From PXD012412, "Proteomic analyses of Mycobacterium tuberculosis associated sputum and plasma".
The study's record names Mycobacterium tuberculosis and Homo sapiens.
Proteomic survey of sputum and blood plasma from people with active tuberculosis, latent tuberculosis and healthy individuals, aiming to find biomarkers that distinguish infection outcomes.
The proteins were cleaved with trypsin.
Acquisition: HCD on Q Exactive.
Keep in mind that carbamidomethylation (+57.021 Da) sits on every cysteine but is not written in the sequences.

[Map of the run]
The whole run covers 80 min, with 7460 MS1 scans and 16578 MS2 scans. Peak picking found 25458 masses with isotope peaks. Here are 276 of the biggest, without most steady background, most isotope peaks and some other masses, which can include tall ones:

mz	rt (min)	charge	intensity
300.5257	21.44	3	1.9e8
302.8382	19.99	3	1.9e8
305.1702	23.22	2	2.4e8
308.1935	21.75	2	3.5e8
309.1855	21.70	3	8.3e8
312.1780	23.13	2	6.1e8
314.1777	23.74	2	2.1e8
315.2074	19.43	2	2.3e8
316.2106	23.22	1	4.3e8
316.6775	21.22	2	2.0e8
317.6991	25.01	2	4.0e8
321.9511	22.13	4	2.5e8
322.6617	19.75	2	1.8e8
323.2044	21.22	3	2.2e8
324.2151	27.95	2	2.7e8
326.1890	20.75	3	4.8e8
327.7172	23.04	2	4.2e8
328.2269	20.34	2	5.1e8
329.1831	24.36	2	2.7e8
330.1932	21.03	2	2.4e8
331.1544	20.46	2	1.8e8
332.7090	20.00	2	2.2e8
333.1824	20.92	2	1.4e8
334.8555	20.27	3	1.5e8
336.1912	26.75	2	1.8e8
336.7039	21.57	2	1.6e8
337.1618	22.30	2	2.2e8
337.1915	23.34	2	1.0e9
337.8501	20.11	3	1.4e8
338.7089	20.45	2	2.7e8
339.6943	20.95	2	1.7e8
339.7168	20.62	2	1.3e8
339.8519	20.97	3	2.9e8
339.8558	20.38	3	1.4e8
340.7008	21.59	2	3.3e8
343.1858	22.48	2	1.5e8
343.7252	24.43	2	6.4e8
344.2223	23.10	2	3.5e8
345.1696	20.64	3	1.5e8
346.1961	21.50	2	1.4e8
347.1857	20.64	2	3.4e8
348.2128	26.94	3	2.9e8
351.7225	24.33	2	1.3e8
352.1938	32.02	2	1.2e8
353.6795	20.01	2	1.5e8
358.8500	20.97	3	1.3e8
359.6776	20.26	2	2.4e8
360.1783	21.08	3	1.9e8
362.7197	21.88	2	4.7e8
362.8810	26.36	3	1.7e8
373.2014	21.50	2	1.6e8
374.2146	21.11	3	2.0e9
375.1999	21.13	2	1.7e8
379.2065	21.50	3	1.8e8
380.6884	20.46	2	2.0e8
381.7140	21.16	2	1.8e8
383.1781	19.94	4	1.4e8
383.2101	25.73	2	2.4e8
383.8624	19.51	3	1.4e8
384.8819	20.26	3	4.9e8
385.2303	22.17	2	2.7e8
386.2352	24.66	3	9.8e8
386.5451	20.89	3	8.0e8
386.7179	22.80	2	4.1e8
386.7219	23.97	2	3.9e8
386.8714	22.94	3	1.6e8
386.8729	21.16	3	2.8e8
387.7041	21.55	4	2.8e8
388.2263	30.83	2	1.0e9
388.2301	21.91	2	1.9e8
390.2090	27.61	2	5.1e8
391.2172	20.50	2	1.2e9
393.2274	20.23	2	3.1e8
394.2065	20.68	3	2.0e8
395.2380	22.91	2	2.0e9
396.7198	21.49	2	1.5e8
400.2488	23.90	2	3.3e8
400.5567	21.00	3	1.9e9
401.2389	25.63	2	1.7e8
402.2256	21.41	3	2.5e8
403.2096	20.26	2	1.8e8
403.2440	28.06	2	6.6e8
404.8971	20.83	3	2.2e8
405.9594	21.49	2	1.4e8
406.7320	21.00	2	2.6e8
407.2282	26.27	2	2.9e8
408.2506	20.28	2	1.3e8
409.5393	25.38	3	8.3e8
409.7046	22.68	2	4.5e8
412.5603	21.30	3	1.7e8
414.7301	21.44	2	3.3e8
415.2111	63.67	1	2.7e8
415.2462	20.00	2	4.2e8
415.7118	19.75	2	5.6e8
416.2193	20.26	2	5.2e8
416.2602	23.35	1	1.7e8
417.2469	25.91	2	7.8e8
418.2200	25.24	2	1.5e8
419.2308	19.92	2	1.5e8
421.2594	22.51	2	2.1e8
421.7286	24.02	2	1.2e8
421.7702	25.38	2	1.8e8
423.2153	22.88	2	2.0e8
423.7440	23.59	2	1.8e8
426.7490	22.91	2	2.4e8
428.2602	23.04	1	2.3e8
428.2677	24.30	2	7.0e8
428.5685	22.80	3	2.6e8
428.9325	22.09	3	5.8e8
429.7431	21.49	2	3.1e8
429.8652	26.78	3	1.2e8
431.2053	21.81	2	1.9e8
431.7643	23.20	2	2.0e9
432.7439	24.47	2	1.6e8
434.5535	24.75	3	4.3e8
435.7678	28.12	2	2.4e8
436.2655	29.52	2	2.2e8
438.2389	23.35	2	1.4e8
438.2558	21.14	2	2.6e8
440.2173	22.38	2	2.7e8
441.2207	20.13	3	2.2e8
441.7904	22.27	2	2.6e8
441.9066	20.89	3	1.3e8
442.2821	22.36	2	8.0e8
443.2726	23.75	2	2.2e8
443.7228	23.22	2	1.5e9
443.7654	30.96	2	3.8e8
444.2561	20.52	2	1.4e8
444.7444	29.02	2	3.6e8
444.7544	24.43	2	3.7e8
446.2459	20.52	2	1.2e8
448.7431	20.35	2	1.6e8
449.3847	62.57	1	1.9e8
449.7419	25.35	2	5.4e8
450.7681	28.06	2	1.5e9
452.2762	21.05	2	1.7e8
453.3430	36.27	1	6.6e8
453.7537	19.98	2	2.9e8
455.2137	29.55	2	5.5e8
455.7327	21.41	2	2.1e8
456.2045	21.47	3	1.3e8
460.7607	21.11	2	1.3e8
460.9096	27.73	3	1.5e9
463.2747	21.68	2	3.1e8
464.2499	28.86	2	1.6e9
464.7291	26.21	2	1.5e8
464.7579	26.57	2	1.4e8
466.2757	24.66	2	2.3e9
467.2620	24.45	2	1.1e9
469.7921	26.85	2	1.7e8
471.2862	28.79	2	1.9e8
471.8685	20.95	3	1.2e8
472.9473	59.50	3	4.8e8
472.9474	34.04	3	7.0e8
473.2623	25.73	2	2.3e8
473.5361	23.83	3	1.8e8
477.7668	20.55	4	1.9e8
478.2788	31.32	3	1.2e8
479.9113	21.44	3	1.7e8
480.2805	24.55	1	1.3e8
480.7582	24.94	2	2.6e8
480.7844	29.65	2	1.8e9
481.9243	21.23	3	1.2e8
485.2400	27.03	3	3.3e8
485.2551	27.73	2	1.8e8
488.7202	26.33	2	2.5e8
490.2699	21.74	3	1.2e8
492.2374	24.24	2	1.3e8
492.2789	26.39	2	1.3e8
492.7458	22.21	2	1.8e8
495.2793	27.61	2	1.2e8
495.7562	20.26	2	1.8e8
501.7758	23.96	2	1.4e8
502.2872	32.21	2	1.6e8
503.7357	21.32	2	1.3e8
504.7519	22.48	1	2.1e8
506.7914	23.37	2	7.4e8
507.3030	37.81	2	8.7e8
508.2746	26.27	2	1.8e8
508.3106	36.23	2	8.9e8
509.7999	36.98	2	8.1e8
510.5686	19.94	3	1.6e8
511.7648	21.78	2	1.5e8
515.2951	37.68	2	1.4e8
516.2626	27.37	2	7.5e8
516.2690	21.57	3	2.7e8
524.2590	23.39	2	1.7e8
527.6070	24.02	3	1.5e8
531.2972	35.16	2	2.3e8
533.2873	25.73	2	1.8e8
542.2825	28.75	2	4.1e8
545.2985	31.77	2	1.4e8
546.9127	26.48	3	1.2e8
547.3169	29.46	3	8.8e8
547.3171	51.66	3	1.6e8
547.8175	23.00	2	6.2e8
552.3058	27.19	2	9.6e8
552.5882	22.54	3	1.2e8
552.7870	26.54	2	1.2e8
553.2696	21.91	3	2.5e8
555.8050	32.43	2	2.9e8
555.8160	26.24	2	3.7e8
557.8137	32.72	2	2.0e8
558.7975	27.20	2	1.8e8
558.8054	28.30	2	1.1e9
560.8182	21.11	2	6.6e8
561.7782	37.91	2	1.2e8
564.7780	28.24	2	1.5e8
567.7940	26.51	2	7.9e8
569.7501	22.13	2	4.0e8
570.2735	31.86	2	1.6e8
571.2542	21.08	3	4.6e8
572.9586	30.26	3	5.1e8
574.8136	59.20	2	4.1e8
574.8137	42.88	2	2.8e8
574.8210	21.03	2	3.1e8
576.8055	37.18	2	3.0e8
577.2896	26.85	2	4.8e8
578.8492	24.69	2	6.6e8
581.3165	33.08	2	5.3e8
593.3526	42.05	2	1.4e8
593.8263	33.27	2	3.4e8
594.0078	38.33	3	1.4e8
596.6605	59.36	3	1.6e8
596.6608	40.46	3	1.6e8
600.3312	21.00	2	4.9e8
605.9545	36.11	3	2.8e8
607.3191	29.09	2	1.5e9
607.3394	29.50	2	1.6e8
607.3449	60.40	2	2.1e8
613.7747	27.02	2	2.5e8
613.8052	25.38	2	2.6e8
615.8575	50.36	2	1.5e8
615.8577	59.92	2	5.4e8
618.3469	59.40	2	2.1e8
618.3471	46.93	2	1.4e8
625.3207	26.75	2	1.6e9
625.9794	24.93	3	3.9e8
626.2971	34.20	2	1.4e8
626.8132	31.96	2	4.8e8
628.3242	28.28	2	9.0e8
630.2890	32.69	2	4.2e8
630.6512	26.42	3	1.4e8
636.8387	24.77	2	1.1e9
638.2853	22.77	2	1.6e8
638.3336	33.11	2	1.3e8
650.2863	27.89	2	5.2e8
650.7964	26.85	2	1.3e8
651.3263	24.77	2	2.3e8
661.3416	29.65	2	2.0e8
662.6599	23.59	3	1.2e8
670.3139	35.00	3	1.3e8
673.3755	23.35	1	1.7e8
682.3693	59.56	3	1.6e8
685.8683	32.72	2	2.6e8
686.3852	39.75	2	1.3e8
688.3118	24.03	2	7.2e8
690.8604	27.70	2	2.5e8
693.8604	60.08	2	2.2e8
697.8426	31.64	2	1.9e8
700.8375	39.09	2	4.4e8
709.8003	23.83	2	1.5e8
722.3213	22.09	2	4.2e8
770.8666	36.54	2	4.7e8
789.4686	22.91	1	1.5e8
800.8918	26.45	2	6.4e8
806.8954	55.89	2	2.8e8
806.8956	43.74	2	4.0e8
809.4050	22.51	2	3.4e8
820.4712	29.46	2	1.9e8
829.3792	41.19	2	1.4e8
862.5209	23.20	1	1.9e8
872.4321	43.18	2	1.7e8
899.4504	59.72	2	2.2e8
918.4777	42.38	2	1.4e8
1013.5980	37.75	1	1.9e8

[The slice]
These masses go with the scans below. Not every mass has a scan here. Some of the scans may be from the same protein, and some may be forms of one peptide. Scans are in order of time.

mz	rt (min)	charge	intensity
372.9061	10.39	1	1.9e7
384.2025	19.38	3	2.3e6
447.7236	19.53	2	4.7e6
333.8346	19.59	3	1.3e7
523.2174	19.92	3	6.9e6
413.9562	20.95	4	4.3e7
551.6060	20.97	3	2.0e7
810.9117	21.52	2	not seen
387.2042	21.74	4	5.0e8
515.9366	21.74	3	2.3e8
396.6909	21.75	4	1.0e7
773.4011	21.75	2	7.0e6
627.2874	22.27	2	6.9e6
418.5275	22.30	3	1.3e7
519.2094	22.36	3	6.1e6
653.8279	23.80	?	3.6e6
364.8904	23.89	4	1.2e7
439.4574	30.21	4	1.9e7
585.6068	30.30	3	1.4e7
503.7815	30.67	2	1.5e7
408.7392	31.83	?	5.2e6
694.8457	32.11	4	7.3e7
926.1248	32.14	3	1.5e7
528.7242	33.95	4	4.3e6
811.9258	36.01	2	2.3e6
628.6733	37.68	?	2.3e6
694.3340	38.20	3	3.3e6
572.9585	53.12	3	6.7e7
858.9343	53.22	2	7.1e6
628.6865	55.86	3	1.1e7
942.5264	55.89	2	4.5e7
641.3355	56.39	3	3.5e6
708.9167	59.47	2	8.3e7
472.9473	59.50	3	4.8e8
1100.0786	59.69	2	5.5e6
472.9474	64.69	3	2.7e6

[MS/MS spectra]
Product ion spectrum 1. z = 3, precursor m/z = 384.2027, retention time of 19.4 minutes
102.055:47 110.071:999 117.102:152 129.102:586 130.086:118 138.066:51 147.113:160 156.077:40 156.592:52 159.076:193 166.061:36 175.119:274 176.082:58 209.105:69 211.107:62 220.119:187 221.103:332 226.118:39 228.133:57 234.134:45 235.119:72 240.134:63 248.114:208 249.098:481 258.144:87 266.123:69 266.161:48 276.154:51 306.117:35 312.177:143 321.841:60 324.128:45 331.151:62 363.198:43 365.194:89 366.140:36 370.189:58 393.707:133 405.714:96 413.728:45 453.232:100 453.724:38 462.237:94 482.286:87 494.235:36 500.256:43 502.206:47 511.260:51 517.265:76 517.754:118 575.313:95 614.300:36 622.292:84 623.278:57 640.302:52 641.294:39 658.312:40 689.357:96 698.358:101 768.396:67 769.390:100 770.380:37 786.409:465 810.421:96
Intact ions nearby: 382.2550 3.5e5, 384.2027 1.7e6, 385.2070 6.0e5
Ions assigned:
102.055 → E immonium
110.071 → H immonium
129.102 → y1-H2O
130.086 → y1-NH3
147.113 → y1
211.107 → b2-NH3
228.133 → b2
235.119 → int. HP
258.144 → y2-H2O
266.123 → int. QH
276.154 → y2
365.194 → b3
393.707 → y7^2
453.232 → y8-H2O^2
453.724 → y8-NH3^2
462.237 → b4
494.235 → b9-NH3^2
511.260 → int. PNGNK
517.265 → y9-H2O^2
517.754 → y9-NH3^2
575.313 → y5
640.302 → int. PNGNKE
689.357 → y6
768.396 → y7-H2O
769.390 → y7-NH3
786.409 → y7
Matches:
1. VQHPNGNKEK: 0.99
Protein: Immunoglobulin heavy constant mu (IGHM, P01871)

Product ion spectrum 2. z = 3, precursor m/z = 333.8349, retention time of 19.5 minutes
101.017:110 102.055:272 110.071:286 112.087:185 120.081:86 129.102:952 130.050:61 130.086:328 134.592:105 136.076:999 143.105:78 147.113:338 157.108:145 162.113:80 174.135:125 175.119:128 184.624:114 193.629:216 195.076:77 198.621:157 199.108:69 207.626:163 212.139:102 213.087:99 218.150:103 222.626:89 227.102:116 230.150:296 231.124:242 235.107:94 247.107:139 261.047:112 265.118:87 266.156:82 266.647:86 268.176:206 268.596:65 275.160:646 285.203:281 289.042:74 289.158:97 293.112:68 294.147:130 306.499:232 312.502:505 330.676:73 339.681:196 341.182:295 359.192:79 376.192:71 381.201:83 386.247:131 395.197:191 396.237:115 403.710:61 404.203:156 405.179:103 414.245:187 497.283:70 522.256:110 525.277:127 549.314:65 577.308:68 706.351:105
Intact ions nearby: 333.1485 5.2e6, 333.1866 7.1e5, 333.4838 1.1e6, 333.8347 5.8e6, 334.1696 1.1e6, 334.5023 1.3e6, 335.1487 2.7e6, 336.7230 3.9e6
Ions assigned:
102.055 → E immonium
112.087 → R-NH3 immonium
129.102 → y1-H2O
130.086 → y1-NH3
134.592 → b2-NH3^2
136.076 → Y immonium
143.105 → b2^2
147.113 → y1
198.621 → b3-H2O^2
207.626 → b3^2
230.150 → y2-CH4SO
268.176 → b2-NH3
285.203 → b2
289.158 → b4^2
294.147 → y2
312.502 → parent-CH4SO^3
359.192 → y3-CH4SO
386.247 → a3
396.237 → b3-H2O
405.179 → y3-H2O
414.245 → b3
522.256 → y4-CH4SO
549.314 → a4
577.308 → b4
706.351 → b5
Matches:
1. RKEYEM(+15.99)K: 0.99
Protein: Alpha-2-macroglobulin (A2M, P01023) (or a close relative)

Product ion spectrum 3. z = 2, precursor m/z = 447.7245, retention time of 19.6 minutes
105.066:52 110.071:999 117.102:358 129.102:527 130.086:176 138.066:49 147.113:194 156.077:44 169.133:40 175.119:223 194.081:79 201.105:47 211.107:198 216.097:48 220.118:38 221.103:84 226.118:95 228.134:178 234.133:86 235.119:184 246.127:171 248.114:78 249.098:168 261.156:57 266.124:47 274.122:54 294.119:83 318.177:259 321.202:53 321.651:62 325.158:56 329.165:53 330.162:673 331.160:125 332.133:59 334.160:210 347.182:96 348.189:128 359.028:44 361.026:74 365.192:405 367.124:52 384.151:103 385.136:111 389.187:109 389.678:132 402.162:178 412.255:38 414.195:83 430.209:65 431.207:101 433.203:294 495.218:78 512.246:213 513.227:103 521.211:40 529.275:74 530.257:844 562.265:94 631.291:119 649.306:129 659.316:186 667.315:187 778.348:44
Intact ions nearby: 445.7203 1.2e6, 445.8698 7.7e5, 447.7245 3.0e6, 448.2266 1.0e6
Relative to scan 1, this peptide measures about 256.15 Da lighter. Shared peaks include that scan's b2, b3 and y1. Shifted by that mass: scan 1's y6 to 433.203 (y4 here), y7 to 530.257 (y5 here).
Ions assigned:
110.071 → H immonium
129.102 → y1-H2O
130.086 → y1-NH3
147.113 → y1
211.107 → b2-NH3
228.134 → b2
235.119 → int. HP
261.156 → y2
266.124 → int. QH
318.177 → y3
334.160 → y6^2
347.182 → b3-H2O
365.192 → b3
384.151 → int. PN(+0.98)GN
389.678 → y7-NH3^2
433.203 → y4
513.227 → y5-NH3
530.257 → y5
667.315 → y6
778.348 → y7-NH3
Matches:
1. VQHPN(+0.98)GNK: 0.98
Protein: Immunoglobulin heavy constant mu (IGHM, P01871) (or a close relative)

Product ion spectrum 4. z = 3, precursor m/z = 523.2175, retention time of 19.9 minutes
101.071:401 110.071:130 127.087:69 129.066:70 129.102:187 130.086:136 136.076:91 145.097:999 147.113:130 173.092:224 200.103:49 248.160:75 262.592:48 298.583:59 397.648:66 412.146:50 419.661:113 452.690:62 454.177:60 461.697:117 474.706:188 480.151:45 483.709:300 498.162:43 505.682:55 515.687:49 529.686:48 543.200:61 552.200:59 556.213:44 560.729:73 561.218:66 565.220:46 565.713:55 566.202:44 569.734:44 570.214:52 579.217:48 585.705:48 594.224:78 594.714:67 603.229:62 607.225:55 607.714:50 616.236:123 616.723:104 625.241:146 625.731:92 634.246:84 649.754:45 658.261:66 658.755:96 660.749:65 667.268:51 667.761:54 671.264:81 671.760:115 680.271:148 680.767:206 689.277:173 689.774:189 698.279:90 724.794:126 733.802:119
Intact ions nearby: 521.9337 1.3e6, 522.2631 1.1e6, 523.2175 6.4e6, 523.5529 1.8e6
Ions assigned:
101.071 → Q immonium
110.071 → H immonium
129.102 → y1-H2O
130.086 → y1-NH3
136.076 → Y immonium
145.097 → a2
147.113 → y1
173.092 → b2
200.103 → int. AQ
248.160 → y2
529.686 → b10^2
560.729 → y10-H2O^2
561.218 → y10-NH3^2
569.734 → y10^2
570.214 → b11-H2O^2
579.217 → b11^2
660.749 → b12^2
689.277 → y12-H2O^2
689.774 → y12-NH3^2
698.279 → y12^2
724.794 → y13-H2O^2
733.802 → y13^2
Matches:
1. TAQEGDHGSHVYTK and a calcium ion in place of two protons (+37.947 Da), position not fixed by the fragments: 0.90
Protein: Alpha-2-macroglobulin (A2M, P01023)

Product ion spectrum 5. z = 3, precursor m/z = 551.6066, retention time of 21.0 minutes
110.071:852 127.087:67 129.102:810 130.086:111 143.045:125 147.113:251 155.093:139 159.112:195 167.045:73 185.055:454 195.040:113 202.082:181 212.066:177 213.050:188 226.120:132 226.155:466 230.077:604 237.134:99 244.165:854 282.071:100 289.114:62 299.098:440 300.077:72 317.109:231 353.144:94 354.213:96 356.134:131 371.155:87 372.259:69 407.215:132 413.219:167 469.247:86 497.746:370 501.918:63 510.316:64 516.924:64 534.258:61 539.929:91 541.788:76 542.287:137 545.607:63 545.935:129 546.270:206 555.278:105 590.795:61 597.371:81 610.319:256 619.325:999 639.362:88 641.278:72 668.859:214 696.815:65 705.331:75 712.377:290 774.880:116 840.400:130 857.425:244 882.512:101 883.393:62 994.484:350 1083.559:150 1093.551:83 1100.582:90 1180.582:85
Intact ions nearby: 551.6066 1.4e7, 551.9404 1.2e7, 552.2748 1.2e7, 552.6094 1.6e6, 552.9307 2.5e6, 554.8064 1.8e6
Ions assigned:
110.071 → H immonium
129.102 → y1-H2O
130.086 → y1-NH3
147.113 → y1
202.082 → a2
212.066 → b2-H2O
213.050 → b2-NH3
226.120 → int. PQ
226.155 → y2-H2O
230.077 → b2
237.134 → int. VH
244.165 → y2
289.114 → a3
299.098 → b3-H2O
317.109 → b3
354.213 → int. PQK
356.134 → int. HW(+31.99)
372.259 → y3
510.316 → int. RPQK
541.788 → y8-H2O^2
542.287 → y8-NH3^2
545.607 → parent-H2O^3
545.935 → parent-NH3^3
546.270 → parent-NH3^3+i
597.371 → y5
610.319 → y9-H2O^2
619.325 → y9^2
641.278 → b10^2
668.859 → y10^2
696.815 → b11-NH3^2
705.331 → b11^2
712.377 → y11^2
882.512 → y7
1083.559 → y8-NH3
1100.582 → y8
Matches:
1. DNSVHW(+31.99)ERPQKPK: 0.90
Protein: Alpha-2-macroglobulin (A2M, P01023)

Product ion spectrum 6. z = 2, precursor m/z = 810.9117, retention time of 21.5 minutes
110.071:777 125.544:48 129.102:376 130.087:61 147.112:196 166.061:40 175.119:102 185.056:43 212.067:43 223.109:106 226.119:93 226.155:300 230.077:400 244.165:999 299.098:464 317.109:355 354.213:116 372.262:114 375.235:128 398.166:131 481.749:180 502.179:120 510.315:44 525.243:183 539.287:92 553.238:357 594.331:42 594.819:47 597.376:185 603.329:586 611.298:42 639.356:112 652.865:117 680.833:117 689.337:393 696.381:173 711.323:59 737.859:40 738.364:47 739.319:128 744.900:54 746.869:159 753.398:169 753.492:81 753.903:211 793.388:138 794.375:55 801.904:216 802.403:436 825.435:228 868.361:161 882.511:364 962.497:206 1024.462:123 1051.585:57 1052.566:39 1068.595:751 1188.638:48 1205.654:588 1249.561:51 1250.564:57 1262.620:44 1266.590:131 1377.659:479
Compared with scan 5, the neutral mass is about 31.99 Da lighter. The peaks in common include that scan's b2, b3, y1, y2, y3, y5 and y7. Moved by the same mass, divided by the ion's charge: scan 5's b11^2 to 689.337, y8 to 1068.595, y9^2 to 603.329, y10^2 to 652.865, y11^2 to 696.381.
Ions assigned:
110.071 → H immonium
129.102 → y1-H2O
130.087 → y1-NH3
147.112 → y1
212.067 → b2-H2O
226.119 → int. PQ
226.155 → y2-H2O
230.077 → b2
244.165 → y2
299.098 → b3-H2O
317.109 → b3
354.213 → int. PQK
372.262 → y3
398.166 → b4-H2O
510.315 → int. RPQK
525.243 → a5
553.238 → b5
594.331 → y9-H2O^2
594.819 → y9-NH3^2
597.376 → y5
603.329 → y9^2
652.865 → y10^2
680.833 → b11-NH3^2
689.337 → b11^2
696.381 → y11^2
711.323 → a6
737.859 → b12^2
738.364 → b12^2+i
739.319 → b6
744.900 → y12-NH3^2
753.398 → y12^2
753.903 → y12^2+i
801.904 → parent-H2O^2
802.403 → parent-NH3^2
868.361 → b7
882.511 → y7
1024.462 → b8
1051.585 → y8-NH3
1068.595 → y8
1188.638 → y9-NH3
1205.654 → y9
1249.561 → b10
1250.564 → b10+i
1377.659 → b11
Matches:
1. DNSVHWERPQKPK: 0.99
Protein: Alpha-2-macroglobulin (A2M, P01023)

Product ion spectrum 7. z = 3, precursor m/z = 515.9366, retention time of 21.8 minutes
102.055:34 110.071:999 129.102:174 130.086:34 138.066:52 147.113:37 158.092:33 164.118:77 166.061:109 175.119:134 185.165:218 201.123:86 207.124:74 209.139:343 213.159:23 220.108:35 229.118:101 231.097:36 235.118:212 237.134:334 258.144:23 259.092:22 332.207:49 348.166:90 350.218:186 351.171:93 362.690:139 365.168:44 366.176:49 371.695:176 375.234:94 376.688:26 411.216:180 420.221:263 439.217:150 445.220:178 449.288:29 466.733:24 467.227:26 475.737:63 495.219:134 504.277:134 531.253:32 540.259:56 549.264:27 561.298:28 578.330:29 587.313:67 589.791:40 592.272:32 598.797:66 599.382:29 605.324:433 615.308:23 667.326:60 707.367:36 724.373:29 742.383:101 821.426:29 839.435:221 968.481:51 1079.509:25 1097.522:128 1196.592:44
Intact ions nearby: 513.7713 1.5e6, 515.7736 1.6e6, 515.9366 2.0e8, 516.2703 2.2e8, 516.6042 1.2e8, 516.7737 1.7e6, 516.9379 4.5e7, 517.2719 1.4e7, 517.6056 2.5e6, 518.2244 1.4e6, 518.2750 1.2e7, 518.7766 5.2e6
Ions assigned:
102.055 → E immonium
110.071 → H immonium
158.092 → y1-NH3
175.119 → y1
185.165 → a2
201.123 → int. TV
207.124 → int. PH-CO
209.139 → int. VH-CO
213.159 → b2
229.118 → int. VE
231.097 → int. TE
235.118 → int. PH
237.134 → int. VH
259.092 → int. EE
332.207 → b3-H2O
348.166 → int. HVE-H2O
350.218 → b3
362.690 → y6-H2O^2
366.176 → int. HVE
371.695 → y6^2
375.234 → y3
411.216 → y7-H2O^2
420.221 → y7^2
445.220 → y11^3
449.288 → b4
475.737 → y8-H2O^2
495.219 → int. HVEE
504.277 → y4
540.259 → y9-H2O^2
549.264 → y9^2
578.330 → b5
587.313 → y5-H2O
589.791 → y10-H2O^2
598.797 → y10^2
605.324 → y5
667.326 → y11^2
707.367 → b6
724.373 → y6-H2O
742.383 → y6
821.426 → y7-H2O
839.435 → y7
968.481 → y8
1079.509 → y9-H2O
1097.522 → y9
1196.592 → y10
Matches:
1. LVHVEEPHTETVR: 0.99
Protein: Alpha-2-macroglobulin (A2M, P01023)

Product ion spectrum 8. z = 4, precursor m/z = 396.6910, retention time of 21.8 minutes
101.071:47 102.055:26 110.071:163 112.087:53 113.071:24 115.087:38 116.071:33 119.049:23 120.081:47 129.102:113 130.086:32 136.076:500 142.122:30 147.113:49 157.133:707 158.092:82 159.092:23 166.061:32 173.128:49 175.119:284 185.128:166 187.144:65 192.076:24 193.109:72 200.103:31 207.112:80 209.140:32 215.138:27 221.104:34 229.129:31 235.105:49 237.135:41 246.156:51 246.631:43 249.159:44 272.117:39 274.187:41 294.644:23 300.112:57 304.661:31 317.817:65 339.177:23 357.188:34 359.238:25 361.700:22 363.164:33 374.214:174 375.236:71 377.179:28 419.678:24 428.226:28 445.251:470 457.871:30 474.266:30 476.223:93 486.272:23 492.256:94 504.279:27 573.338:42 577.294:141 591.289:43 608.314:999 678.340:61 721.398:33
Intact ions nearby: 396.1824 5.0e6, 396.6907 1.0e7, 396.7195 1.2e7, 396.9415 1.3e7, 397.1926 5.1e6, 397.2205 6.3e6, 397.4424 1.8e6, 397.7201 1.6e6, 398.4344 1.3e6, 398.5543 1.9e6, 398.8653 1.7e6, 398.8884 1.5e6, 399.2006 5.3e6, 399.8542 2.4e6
Ions assigned:
102.055 → E immonium
110.071 → H immonium
112.087 → R-NH3 immonium
158.092 → y1-NH3
175.119 → y1
274.187 → y2
375.236 → y3
457.871 → y11^3
486.272 → y4-H2O
504.279 → y4
Matches:
1. LVHVEEPHTETVR plus a calcium ion in place of two protons (+37.947 Da), site not determined: 0.40
2. other: 0.60
Protein: Alpha-2-macroglobulin (A2M, P01023), if the peptide is right

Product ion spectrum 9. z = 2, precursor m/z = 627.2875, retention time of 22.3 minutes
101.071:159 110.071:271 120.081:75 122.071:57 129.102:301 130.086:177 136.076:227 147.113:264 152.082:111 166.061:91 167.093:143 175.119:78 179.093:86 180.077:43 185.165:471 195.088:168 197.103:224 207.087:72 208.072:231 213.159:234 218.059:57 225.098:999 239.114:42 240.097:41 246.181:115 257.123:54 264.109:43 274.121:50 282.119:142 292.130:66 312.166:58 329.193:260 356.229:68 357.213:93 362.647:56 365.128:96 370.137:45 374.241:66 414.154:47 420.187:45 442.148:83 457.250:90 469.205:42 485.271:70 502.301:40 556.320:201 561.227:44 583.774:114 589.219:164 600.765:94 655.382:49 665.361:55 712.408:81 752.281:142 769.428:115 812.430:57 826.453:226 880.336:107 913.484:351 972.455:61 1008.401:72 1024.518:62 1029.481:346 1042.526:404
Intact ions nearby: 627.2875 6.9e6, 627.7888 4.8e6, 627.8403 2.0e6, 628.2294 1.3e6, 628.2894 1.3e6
Ions assigned:
101.071 → Q immonium
110.071 → H immonium
120.081 → F immonium
129.102 → y1-H2O
130.086 → y1-NH3
136.076 → Y immonium
147.113 → y1
167.093 → int. HG-CO
195.088 → int. HG
197.103 → a2
207.087 → b2-H2O
218.059 → int. GC
225.098 → b2
246.181 → y2
257.123 → int. QQ
264.109 → b3-H2O
282.119 → b3
292.130 → int. YQ
356.229 → y3-H2O
357.213 → y3-NH3
365.128 → int. GCF
374.241 → y3
414.154 → a4
420.187 → int. YQQ
442.148 → b4
485.271 → y4-NH3
502.301 → y4
561.227 → a5
583.774 → y9^2
589.219 → b5
665.361 → y5
752.281 → b6
812.430 → y6
880.336 → b7
972.455 → y7
1008.401 → b8
1029.481 → y8
Matches:
1. SHGCFYQQVK: 0.99
Protein: Alpha-2-macroglobulin (A2M, P01023)

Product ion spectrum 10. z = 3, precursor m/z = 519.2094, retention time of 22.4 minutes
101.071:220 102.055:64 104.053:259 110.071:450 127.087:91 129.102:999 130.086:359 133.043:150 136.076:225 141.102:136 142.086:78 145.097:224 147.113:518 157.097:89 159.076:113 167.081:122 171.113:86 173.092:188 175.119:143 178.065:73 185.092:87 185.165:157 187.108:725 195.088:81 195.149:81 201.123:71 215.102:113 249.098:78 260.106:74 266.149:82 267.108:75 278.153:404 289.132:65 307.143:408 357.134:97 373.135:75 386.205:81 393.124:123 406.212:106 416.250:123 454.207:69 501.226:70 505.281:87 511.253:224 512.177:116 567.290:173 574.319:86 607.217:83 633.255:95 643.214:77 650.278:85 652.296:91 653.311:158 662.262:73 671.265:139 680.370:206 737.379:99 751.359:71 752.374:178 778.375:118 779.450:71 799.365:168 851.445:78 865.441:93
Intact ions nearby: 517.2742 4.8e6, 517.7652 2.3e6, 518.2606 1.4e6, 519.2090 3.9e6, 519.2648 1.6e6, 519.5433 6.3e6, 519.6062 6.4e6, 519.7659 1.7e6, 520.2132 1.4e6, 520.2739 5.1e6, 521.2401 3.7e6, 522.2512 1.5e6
Ions assigned:
101.071 → Q immonium
102.055 → E immonium
104.053 → M immonium
110.071 → H immonium
129.102 → y1-H2O
130.086 → y1-NH3
133.043 → C(cam) immonium
147.113 → y1
187.108 → a2
215.102 → b2
289.132 → y2-H2O
307.143 → y2
406.212 → y3
505.281 → y4
662.262 → y11-H2O^2
671.265 → y11^2
Matches:
1. DVMQGTDEHVVCK with a calcium ion in place of two protons (+37.947 Da) (unlocalised): 0.40
2. other: 0.60
Protein: Immunoglobulin heavy constant mu (IGHM, P01871), if the peptide is right

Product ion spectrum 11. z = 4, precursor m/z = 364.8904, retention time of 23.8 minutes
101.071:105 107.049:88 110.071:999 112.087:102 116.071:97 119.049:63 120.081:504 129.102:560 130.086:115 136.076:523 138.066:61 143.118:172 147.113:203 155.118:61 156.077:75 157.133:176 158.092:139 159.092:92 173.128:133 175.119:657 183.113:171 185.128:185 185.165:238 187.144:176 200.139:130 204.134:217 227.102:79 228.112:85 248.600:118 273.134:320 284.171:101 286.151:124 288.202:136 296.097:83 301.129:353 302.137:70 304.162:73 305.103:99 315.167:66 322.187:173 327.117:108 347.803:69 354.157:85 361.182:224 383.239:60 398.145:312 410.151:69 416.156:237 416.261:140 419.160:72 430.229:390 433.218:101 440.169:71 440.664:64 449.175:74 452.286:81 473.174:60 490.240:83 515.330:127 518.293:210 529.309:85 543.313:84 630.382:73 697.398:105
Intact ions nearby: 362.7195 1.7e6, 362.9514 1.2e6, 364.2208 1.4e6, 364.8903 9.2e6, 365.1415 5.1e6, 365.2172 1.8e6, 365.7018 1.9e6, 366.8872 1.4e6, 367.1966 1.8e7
Ions assigned: no ion series assigned
Matches: unidentified

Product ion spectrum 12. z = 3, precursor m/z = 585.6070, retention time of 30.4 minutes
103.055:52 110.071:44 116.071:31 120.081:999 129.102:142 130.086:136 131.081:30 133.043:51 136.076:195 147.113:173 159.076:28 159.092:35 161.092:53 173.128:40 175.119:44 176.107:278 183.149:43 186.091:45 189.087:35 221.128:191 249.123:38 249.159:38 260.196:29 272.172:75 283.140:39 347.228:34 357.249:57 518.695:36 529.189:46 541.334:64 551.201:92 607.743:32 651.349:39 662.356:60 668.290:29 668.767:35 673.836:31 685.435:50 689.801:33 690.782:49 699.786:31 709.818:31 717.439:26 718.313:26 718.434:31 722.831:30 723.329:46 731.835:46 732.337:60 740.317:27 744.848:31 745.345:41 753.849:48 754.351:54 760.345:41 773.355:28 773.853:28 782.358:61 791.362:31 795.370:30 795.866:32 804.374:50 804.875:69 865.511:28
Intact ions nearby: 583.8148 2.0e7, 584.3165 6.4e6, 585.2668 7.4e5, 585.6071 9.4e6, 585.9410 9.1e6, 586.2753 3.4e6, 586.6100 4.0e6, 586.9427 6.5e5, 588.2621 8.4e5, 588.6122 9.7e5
Ions assigned:
110.071 → H immonium
120.081 → F immonium
129.102 → y1-H2O
130.086 → y1-NH3
133.043 → C(cam) immonium
147.113 → y1
221.128 → a2
249.123 → b2
260.196 → y2
357.249 → y3
541.334 → y5
551.201 → b9^2
607.743 → b10^2
673.836 → y12^2
690.782 → b12-H2O^2
699.786 → b12^2
744.848 → y13-H2O^2
745.345 → y13-H2O^2+i
753.849 → y13^2
754.351 → y13^2+i
795.370 → y14-H2O^2
795.866 → y14-H2O^2+i
804.374 → y14^2
804.875 → y14^2+i
Matches:
1. FTCTVTHTDLPSPLK and a calcium ion in place of two protons (+37.947 Da), position not fixed by the fragments: 0.90
Protein: Immunoglobulin heavy constant mu (IGHM, P01871) (or a close relative)

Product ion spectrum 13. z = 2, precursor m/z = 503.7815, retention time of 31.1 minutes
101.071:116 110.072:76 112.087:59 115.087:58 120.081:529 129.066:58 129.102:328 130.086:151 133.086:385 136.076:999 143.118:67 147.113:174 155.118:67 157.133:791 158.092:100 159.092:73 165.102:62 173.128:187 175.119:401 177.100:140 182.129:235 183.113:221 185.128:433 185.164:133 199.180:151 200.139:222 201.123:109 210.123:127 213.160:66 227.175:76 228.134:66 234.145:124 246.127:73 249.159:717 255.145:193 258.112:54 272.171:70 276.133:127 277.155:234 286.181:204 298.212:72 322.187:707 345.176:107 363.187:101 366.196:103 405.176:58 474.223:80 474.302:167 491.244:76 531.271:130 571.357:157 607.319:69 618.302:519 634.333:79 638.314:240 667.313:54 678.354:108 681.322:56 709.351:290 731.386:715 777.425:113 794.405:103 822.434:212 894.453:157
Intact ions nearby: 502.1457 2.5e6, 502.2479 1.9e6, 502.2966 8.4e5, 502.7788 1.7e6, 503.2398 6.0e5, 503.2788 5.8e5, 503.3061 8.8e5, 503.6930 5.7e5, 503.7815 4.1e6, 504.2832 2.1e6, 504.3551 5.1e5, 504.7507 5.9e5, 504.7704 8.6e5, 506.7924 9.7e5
Ions assigned:
101.071 → Q immonium
120.081 → F immonium
129.102 → y1-H2O
130.086 → y1-NH3
147.113 → y1
157.133 → a2
185.128 → b2
234.145 → y2
246.127 → y4^2
298.212 → b3
345.176 → y3-H2O
363.187 → y3
405.176 → int. FQE
474.223 → y4-NH3
491.244 → y4
638.314 → y5
709.351 → y6
822.434 → y7
Matches:
1. ALLAFQESK: 0.99
Protein: C4b-binding protein beta chain (C4BPB, P20851)

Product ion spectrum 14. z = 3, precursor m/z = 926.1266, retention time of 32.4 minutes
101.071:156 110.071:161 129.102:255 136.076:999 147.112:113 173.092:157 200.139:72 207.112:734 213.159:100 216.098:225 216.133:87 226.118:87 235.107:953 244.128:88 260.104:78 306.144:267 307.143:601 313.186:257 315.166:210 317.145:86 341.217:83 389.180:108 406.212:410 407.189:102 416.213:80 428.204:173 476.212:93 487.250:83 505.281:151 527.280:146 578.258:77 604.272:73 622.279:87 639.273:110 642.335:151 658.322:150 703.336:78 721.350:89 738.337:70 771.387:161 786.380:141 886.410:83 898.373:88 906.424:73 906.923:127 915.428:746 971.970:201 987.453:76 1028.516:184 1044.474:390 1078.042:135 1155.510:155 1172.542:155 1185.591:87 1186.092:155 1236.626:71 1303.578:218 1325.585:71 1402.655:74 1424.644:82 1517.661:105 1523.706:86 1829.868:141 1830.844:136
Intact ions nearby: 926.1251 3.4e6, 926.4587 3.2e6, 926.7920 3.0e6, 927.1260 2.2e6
Ions assigned:
101.071 → Q immonium
110.071 → H immonium
129.102 → y1-H2O
136.076 → Y immonium
147.112 → y1
173.092 → int. AT
207.112 → a2
213.159 → int. VL
216.098 → int. SQ
216.133 → int. SK
235.107 → b2
244.128 → int. KD
260.104 → int. MQ
306.144 → b3
307.143 → y2
313.186 → int. PSK
315.166 → int. SQV
317.145 → int. TSQ
341.217 → int. QVL
389.180 → b4-H2O
406.212 → y3
407.189 → b4
416.213 → int. TSQV
476.212 → b5-H2O
505.281 → y4
527.280 → int. PSKDV
578.258 → y10-NH3^2
604.272 → b6-H2O
622.279 → b6
642.335 → y5
658.322 → int. PSKDVM
703.336 → b7-H2O
721.350 → b7
771.387 → y6
886.410 → y7
906.424 → y16-H2O^2
906.923 → y16-NH3^2
915.428 → y16^2
971.970 → y17^2
987.453 → y8
1028.516 → y18^2
1044.474 → y9
1078.042 → y19^2
1155.510 → y10-NH3
1172.542 → y10
1185.591 → y21^2
1186.092 → b22^2
1303.578 → y11
1402.655 → y12
1517.661 → y13
1829.868 → y16
Matches:
1. YAATSQVLLPSKDVMQGTDEHVVCK: 0.99
Protein: Immunoglobulin heavy constant mu (IGHM, P01871)

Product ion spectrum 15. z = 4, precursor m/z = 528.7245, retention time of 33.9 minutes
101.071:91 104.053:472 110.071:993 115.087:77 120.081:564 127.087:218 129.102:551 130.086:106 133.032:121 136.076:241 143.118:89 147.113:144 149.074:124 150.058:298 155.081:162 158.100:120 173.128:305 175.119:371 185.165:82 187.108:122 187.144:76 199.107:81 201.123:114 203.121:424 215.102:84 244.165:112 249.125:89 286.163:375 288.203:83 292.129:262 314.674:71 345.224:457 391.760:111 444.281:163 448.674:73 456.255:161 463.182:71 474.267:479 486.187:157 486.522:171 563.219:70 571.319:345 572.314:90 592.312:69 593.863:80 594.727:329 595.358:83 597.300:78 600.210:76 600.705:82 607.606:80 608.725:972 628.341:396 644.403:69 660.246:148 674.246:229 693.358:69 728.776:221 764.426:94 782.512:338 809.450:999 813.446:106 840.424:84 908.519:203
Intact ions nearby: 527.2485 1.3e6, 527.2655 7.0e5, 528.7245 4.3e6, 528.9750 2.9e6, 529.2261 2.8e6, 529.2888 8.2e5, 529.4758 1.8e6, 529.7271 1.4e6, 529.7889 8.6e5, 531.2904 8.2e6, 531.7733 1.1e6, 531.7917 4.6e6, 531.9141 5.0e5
Ions assigned:
101.071 → Q immonium
104.053 → M immonium
110.071 → H immonium
136.076 → Y immonium
175.119 → y1
286.163 → y5^2
288.203 → y2
314.674 → y6^2
345.224 → y3
456.255 → y4-H2O
474.267 → y4
571.319 → y5
607.606 → y15^3
628.341 → y6
Matches:
1. MCPQLQQYEMHGPEGLR with a calcium ion in place of two protons (+37.947 Da) (unlocalised): 0.40
2. other: 0.60
Protein: Alpha-2-macroglobulin (A2M, P01023), if the peptide is right

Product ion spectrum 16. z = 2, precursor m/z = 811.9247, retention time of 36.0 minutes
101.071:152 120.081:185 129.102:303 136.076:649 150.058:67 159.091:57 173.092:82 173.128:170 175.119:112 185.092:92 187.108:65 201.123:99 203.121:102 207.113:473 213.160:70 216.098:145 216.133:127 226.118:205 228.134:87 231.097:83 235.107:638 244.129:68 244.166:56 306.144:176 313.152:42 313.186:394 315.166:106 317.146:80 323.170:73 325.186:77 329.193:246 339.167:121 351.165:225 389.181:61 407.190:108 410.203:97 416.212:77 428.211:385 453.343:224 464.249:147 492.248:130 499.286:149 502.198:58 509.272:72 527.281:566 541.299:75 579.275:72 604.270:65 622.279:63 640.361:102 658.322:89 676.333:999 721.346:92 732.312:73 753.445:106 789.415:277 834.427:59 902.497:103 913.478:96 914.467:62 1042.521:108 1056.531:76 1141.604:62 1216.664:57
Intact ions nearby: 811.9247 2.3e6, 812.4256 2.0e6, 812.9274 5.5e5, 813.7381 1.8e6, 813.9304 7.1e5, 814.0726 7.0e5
Relative to scan 14, the neutral mass is about 1153.52 Da lighter. The peaks in common include scan 14's b2, b3, b4, b6 and b7. Moved by the same mass: that scan's y11 to 150.058 (y1 here), y16 to 676.333 (y6 here).
Ions assigned:
101.071 → Q immonium
136.076 → Y immonium
150.058 → y1
173.092 → int. AT
185.092 → int. PS
207.113 → a2
213.160 → int. VL
216.098 → int. SQ
216.133 → int. SK
228.134 → int. QV
235.107 → b2
244.129 → int. KD
306.144 → b3
313.186 → int. PSK
315.166 → int. SQV
317.146 → int. TSQ
389.181 → b4-H2O
407.190 → b4
416.212 → int. TSQV
428.211 → int. PSKD
492.248 → y4
527.281 → int. PSKDV
579.275 → y5
604.270 → b6-H2O
622.279 → b6
658.322 → y6-H2O
676.333 → y6
721.346 → b7
789.415 → y7
834.427 → b8
902.497 → y8
1216.664 → y11
Matches:
1. YAATSQVLLPSKDVM: 0.99
Protein: Immunoglobulin heavy constant mu (IGHM, P01871) (or a close relative)

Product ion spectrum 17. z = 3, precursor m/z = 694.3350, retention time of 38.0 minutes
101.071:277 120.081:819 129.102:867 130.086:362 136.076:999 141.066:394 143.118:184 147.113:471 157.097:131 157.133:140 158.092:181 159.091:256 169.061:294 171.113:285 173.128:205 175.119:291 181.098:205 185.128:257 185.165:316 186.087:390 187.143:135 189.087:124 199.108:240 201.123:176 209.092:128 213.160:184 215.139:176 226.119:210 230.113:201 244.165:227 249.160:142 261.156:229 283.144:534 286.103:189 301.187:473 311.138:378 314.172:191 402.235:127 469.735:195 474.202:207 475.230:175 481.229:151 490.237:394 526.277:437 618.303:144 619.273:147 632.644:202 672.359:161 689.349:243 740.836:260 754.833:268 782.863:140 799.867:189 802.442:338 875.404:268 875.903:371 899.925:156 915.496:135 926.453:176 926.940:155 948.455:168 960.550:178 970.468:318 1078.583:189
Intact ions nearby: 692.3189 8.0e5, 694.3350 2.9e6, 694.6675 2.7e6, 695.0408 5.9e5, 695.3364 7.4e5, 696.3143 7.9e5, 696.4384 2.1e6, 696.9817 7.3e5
Ions assigned: no ion series assigned
Matches: no confident match

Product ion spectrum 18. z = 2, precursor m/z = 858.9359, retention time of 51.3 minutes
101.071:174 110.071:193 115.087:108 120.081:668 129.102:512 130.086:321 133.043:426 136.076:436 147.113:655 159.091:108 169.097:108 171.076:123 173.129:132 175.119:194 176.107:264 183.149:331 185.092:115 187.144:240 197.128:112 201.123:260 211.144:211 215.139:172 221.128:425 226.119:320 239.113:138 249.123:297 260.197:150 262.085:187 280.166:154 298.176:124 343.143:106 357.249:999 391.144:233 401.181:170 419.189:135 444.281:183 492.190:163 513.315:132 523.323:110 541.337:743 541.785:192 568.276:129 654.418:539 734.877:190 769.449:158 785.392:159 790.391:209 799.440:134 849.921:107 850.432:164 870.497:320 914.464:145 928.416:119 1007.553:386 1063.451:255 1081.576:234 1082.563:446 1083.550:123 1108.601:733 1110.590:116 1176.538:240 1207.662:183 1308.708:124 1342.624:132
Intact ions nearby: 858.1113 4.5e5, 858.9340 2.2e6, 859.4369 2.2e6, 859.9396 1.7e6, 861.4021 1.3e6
Relative to scan 12, this peptide measures about 37.94 Da lighter. Shared peaks include that scan's b2, y1, y2, y3 and y5. Shifted by that mass, divided by the ion's charge: scan 12's y13^2 to 734.877, y14^2 to 785.392.
Ions assigned:
110.071 → H immonium
120.081 → F immonium
129.102 → y1-H2O
130.086 → y1-NH3
133.043 → C(cam) immonium
147.113 → y1
173.129 → int. TV-CO
183.149 → int. LP-CO
185.092 → int. PS
201.123 → int. TV
211.144 → int. LP
221.128 → a2
239.113 → int. TH
249.123 → b2
260.197 → y2
262.085 → int. TC
280.166 → int. LPS-H2O
298.176 → int. LPS
357.249 → y3
391.144 → b3-H2O
444.281 → y4
492.190 → b4-H2O
523.323 → y5-H2O
541.337 → y5
654.418 → y6
734.877 → y13^2
769.449 → y7
785.392 → y14^2
849.921 → parent-H2O^2
850.432 → parent-NH3^2
870.497 → y8
1007.553 → y9
1063.451 → b9
1108.601 → y10
1176.538 → b10
1207.662 → y11
1308.708 → y12
1342.624 → b12-H2O
Matches:
1. FTCTVTHTDLPSPLK: 0.99
Protein: Immunoglobulin heavy constant mu (IGHM, P01871) (or a close relative)

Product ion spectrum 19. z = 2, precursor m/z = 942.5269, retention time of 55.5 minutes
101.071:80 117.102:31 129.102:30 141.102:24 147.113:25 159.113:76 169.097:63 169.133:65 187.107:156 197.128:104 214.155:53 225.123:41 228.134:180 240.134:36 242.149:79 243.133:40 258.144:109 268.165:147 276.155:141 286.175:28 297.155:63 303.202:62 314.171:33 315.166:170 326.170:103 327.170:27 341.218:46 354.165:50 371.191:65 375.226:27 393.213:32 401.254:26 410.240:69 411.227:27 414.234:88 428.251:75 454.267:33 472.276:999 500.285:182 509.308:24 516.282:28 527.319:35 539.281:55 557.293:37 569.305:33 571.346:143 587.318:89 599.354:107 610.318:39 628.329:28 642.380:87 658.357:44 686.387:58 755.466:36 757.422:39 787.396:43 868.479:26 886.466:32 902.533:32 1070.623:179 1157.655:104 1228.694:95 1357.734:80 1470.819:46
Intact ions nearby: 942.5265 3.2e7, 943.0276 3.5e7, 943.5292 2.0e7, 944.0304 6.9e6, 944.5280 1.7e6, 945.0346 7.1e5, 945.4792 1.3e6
Ions assigned:
101.071 → Q immonium
129.102 → y1-H2O
147.113 → y1
159.113 → a2
169.097 → b2-H2O
169.133 → int. VP-CO
187.107 → b2
197.128 → int. VP
214.155 → int. QL-CO
225.123 → int. LE-H2O
228.134 → int. VQ
242.149 → int. QL
243.133 → int. LE
258.144 → y2-H2O
268.165 → b3-H2O
276.155 → y2
286.175 → b3
297.155 → int. SVQ-H2O
314.171 → int. LEA
315.166 → int. SVQ
326.170 → int. PVE
341.218 → int. VQL
371.191 → int. QLE
375.226 → y3
414.234 → b4
428.251 → int. SVQL
454.267 → y4-H2O
472.276 → y4
500.285 → int. PAFLA
509.308 → b5-H2O
527.319 → b5
571.346 → y5
599.354 → int. PAFLAV
642.380 → y6
755.466 → y7
902.533 → y8
1070.623 → y10
1157.655 → y11
1228.694 → y12
1357.734 → y13
1470.819 → y14
Matches:
1. VSVQLEASPAFLAVPVEK: 0.99
Protein: Alpha-2-macroglobulin (A2M, P01023)

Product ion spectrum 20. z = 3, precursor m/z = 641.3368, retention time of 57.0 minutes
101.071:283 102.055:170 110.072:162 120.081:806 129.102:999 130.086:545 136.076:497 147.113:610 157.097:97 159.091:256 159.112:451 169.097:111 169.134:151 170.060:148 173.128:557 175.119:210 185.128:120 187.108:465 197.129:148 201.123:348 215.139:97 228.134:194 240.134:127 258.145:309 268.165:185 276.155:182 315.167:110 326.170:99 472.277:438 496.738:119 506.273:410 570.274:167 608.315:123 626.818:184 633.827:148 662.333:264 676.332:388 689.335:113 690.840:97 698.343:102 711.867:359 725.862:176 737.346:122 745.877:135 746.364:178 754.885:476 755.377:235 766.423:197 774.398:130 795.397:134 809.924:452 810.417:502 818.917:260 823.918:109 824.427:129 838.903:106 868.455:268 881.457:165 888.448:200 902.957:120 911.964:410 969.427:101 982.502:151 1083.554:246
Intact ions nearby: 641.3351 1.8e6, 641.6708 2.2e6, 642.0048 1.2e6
Ions assigned: no ion series assigned
Matches: not identified

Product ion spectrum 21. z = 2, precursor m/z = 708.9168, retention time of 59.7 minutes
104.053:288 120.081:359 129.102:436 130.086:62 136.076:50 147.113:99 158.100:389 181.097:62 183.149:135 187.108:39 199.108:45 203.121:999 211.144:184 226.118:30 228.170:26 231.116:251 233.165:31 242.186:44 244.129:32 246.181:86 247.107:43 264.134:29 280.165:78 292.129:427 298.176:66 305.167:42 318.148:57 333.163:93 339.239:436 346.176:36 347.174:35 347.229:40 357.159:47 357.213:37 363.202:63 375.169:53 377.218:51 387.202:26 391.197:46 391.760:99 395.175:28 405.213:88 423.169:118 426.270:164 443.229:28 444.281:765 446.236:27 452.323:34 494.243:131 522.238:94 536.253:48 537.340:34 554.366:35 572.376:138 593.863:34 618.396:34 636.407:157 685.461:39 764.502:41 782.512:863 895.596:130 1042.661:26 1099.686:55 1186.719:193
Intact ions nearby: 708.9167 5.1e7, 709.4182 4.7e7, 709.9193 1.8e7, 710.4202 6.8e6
Ions assigned:
104.053 → M immonium
120.081 → F immonium
129.102 → y1-H2O
130.086 → y1-NH3
147.113 → y1
181.097 → int. PT-H2O
183.149 → int. IP-CO
187.108 → int. VS
199.108 → int. PT
203.121 → a2
211.144 → int. IP
226.118 → int. VSG-H2O
228.170 → y2-H2O
231.116 → b2
242.186 → int. LK
244.129 → int. VSG
246.181 → y2
280.165 → int. PTV-H2O
292.129 → int. SGF
298.176 → int. PTV
318.148 → b3
339.239 → int. PLK
347.174 → a4
347.229 → y3
357.159 → b4-H2O
375.169 → b4
391.197 → int. VSGF
391.760 → y7^2
405.213 → int. SGFI
426.270 → y4-H2O
444.281 → y4
452.323 → int. IPLK
494.243 → a5
522.238 → b5
537.340 → int. PLKPT
554.366 → y5-H2O
572.376 → y5
593.863 → y11^2
636.407 → int. PLKPTV
685.461 → y6
764.502 → y7-H2O
782.512 → y7
895.596 → y8
1042.661 → y9
1099.686 → y10
1186.719 → y11
Matches:
1. MVSGFIPLKPTVK: 0.99
Protein: Alpha-2-macroglobulin (A2M, P01023) (or a close relative)

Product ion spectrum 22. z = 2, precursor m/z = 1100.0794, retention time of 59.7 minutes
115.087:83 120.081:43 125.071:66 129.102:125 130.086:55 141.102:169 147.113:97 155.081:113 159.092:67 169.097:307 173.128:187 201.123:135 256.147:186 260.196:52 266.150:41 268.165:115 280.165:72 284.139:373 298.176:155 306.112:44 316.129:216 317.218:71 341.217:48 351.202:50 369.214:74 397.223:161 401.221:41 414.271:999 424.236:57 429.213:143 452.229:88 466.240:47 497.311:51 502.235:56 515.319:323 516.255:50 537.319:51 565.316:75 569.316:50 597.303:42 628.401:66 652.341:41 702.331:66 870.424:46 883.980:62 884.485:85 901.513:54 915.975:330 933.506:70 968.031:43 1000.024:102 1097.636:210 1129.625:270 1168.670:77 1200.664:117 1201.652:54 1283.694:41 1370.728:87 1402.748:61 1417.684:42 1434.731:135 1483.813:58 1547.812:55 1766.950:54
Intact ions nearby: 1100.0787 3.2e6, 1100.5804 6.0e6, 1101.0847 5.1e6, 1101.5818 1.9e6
Ions assigned:
129.102 → y1-H2O
130.086 → y1-NH3
141.102 → int. PA-CO
147.113 → y1
155.081 → int. PG
159.092 → W immonium
169.097 → int. PA
173.128 → a2
201.123 → b2
256.147 → int. PW-CO
260.196 → y2
266.150 → int. PAP
268.165 → int. APV
280.165 → b3-H2O
284.139 → int. PW
298.176 → b3
306.112 → int. SM(+15.99)A
317.218 → y3
341.217 → a4
351.202 → b4-H2O
369.214 → b4
397.223 → int. PWL
414.271 → y4
452.229 → int. PAPW
497.311 → y5-H2O
515.319 → y5
565.316 → y10^2
628.401 → y6
652.341 → b6
702.331 → int. PWLSM(+15.99)A
883.980 → y16-CH4SO^2
884.485 → y16-CH4SO^2+i
915.975 → y16^2
933.506 → y8
1000.024 → y18^2
1129.625 → y10
1200.664 → y11
1283.694 → y12-CH4SO
1370.728 → y13-CH4SO
1434.731 → y13
1483.813 → y14-CH4SO
1547.812 → y14
1766.950 → y16-CH4SO
Matches:
1. SLPAPWLSM(+15.99)APVSW(+31.99)ITPGLK: 0.80
2. other: 0.20
Protein: Alpha-1B-glycoprotein (A1BG, P04217), if the peptide is right

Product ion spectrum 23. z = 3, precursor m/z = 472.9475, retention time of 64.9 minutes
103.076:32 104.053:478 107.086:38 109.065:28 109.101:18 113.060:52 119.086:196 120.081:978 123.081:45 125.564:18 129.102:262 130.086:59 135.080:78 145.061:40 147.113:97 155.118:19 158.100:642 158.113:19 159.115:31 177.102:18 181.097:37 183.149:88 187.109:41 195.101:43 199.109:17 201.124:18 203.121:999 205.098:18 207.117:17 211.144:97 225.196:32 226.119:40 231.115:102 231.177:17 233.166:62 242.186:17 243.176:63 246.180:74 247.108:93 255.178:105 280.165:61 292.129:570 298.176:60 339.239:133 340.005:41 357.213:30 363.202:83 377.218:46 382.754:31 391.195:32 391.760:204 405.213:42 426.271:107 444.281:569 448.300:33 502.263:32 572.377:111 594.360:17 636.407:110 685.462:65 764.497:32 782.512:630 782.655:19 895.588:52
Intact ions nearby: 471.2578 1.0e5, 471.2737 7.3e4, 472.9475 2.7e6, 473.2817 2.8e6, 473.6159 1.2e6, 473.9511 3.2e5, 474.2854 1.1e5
The same neutral mass as scan 21, at another charge, but 5 min later. The peaks in common include scan 21's y1, y2, y4, y5, y6, y7, y7^2 and y8.
Ions assigned:
104.053 → M immonium
120.081 → F immonium
129.102 → y1-H2O
130.086 → y1-NH3
145.061 → int. SG
147.113 → y1
177.102 → int. GF-CO
181.097 → int. PT-H2O
183.149 → int. IP-CO
187.109 → int. VS
199.109 → int. PT
201.124 → int. TV
203.121 → a2
205.098 → int. GF
211.144 → int. IP
231.115 → b2
242.186 → int. LK
246.180 → y2
280.165 → int. PTV-H2O
292.129 → int. SGF
298.176 → int. PTV
339.239 → int. PLK
382.754 → y7-H2O^2
391.195 → int. VSGF
391.760 → y7^2
405.213 → int. SGFI
426.271 → y4-H2O
444.281 → y4
448.300 → y8^2
572.377 → y5
636.407 → int. PLKPTV
685.462 → y6
764.497 → y7-H2O
782.512 → y7
895.588 → y8
Matches:
1. MVSGFIPLKPTVK: 0.99
Protein: Alpha-2-macroglobulin (A2M, P01023) (or a close relative)

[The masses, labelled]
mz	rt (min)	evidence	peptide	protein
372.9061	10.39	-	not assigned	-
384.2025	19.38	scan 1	VQHPNGNKEK	IGHM
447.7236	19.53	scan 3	VQHPN(+0.98)GNK	IGHM (or a close relative)
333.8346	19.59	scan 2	RKEYEM(+15.99)K	A2M (or a close relative)
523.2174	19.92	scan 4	TAQEGDHGSHVYTK and a calcium ion in place of two protons (+37.947 Da), position not fixed by the fragments	A2M
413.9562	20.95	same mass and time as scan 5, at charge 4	DNSVHW(+31.99)ERPQKPK	A2M
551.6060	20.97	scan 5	DNSVHW(+31.99)ERPQKPK	A2M
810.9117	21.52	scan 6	DNSVHWERPQKPK	A2M
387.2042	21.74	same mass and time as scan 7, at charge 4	LVHVEEPHTETVR	A2M
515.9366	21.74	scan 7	LVHVEEPHTETVR	A2M
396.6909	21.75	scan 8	LVHVEEPHTETVR with a calcium ion in place of two protons (+37.947 Da); the site is not settled (only a guess)	A2M, if the peptide is right
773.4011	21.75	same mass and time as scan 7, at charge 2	LVHVEEPHTETVR	A2M
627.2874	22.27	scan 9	SHGCFYQQVK	A2M
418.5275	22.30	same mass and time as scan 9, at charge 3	SHGCFYQQVK	A2M
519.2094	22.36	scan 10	DVMQGTDEHVVCK with a calcium ion in place of two protons (+37.947 Da); the site is not settled (only a guess)	IGHM, if the peptide is right
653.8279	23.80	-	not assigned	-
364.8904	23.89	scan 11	not assigned	-
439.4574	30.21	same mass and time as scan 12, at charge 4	FTCTVTHTDLPSPLK with a calcium ion in place of two protons (+37.947 Da) (unlocalised)	IGHM (or a close relative)
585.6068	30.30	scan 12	FTCTVTHTDLPSPLK with a calcium ion in place of two protons (+37.947 Da) (unlocalised)	IGHM (or a close relative)
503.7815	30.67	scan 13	ALLAFQESK	C4BPB
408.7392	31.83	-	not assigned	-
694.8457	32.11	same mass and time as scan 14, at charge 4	YAATSQVLLPSKDVMQGTDEHVVCK	IGHM
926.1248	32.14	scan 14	YAATSQVLLPSKDVMQGTDEHVVCK	IGHM
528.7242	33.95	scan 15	MCPQLQQYEMHGPEGLR and a calcium ion in place of two protons (+37.947 Da), position not fixed by the fragments (only a guess)	A2M, if the peptide is right
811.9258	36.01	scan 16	YAATSQVLLPSKDVM	IGHM (or a close relative)
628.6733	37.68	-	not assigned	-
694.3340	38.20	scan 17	not assigned	-
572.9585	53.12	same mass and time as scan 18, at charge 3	FTCTVTHTDLPSPLK	IGHM (or a close relative)
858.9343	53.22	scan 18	FTCTVTHTDLPSPLK	IGHM (or a close relative)
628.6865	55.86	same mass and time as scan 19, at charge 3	VSVQLEASPAFLAVPVEK	A2M
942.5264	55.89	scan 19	VSVQLEASPAFLAVPVEK	A2M
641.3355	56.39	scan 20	not assigned	-
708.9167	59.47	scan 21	MVSGFIPLKPTVK	A2M (or a close relative)
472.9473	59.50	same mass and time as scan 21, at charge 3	MVSGFIPLKPTVK	A2M (or a close relative)
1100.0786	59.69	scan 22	SLPAPWLSM(+15.99)APVSW(+31.99)ITPGLK (uncertain)	A1BG, if the peptide is right
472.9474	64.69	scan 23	MVSGFIPLKPTVK	A2M (or a close relative)

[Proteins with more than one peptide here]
- Scans 1, 3, 12, 14, 16 and 18: 5 peptides of Immunoglobulin heavy constant mu (IGHM, P01871). These scans cover residues 65-99 and 301-315 of its 474 residues. 3 of the peptides could also come from a close relative. Scan 10 may belong here too.
- Scans 2, 4, 5, 6, 7, 9, 19, 21 and 23: 7 peptides of Alpha-2-macroglobulin (A2M, P01023). These scans cover residues 296-305, 313-319, 720-732, 824-841, 1134-1147, 1178-1190 and 1385-1397 of its 1474 residues. 2 of the peptides could also come from a close relative. Scans 8 and 15 may belong here too.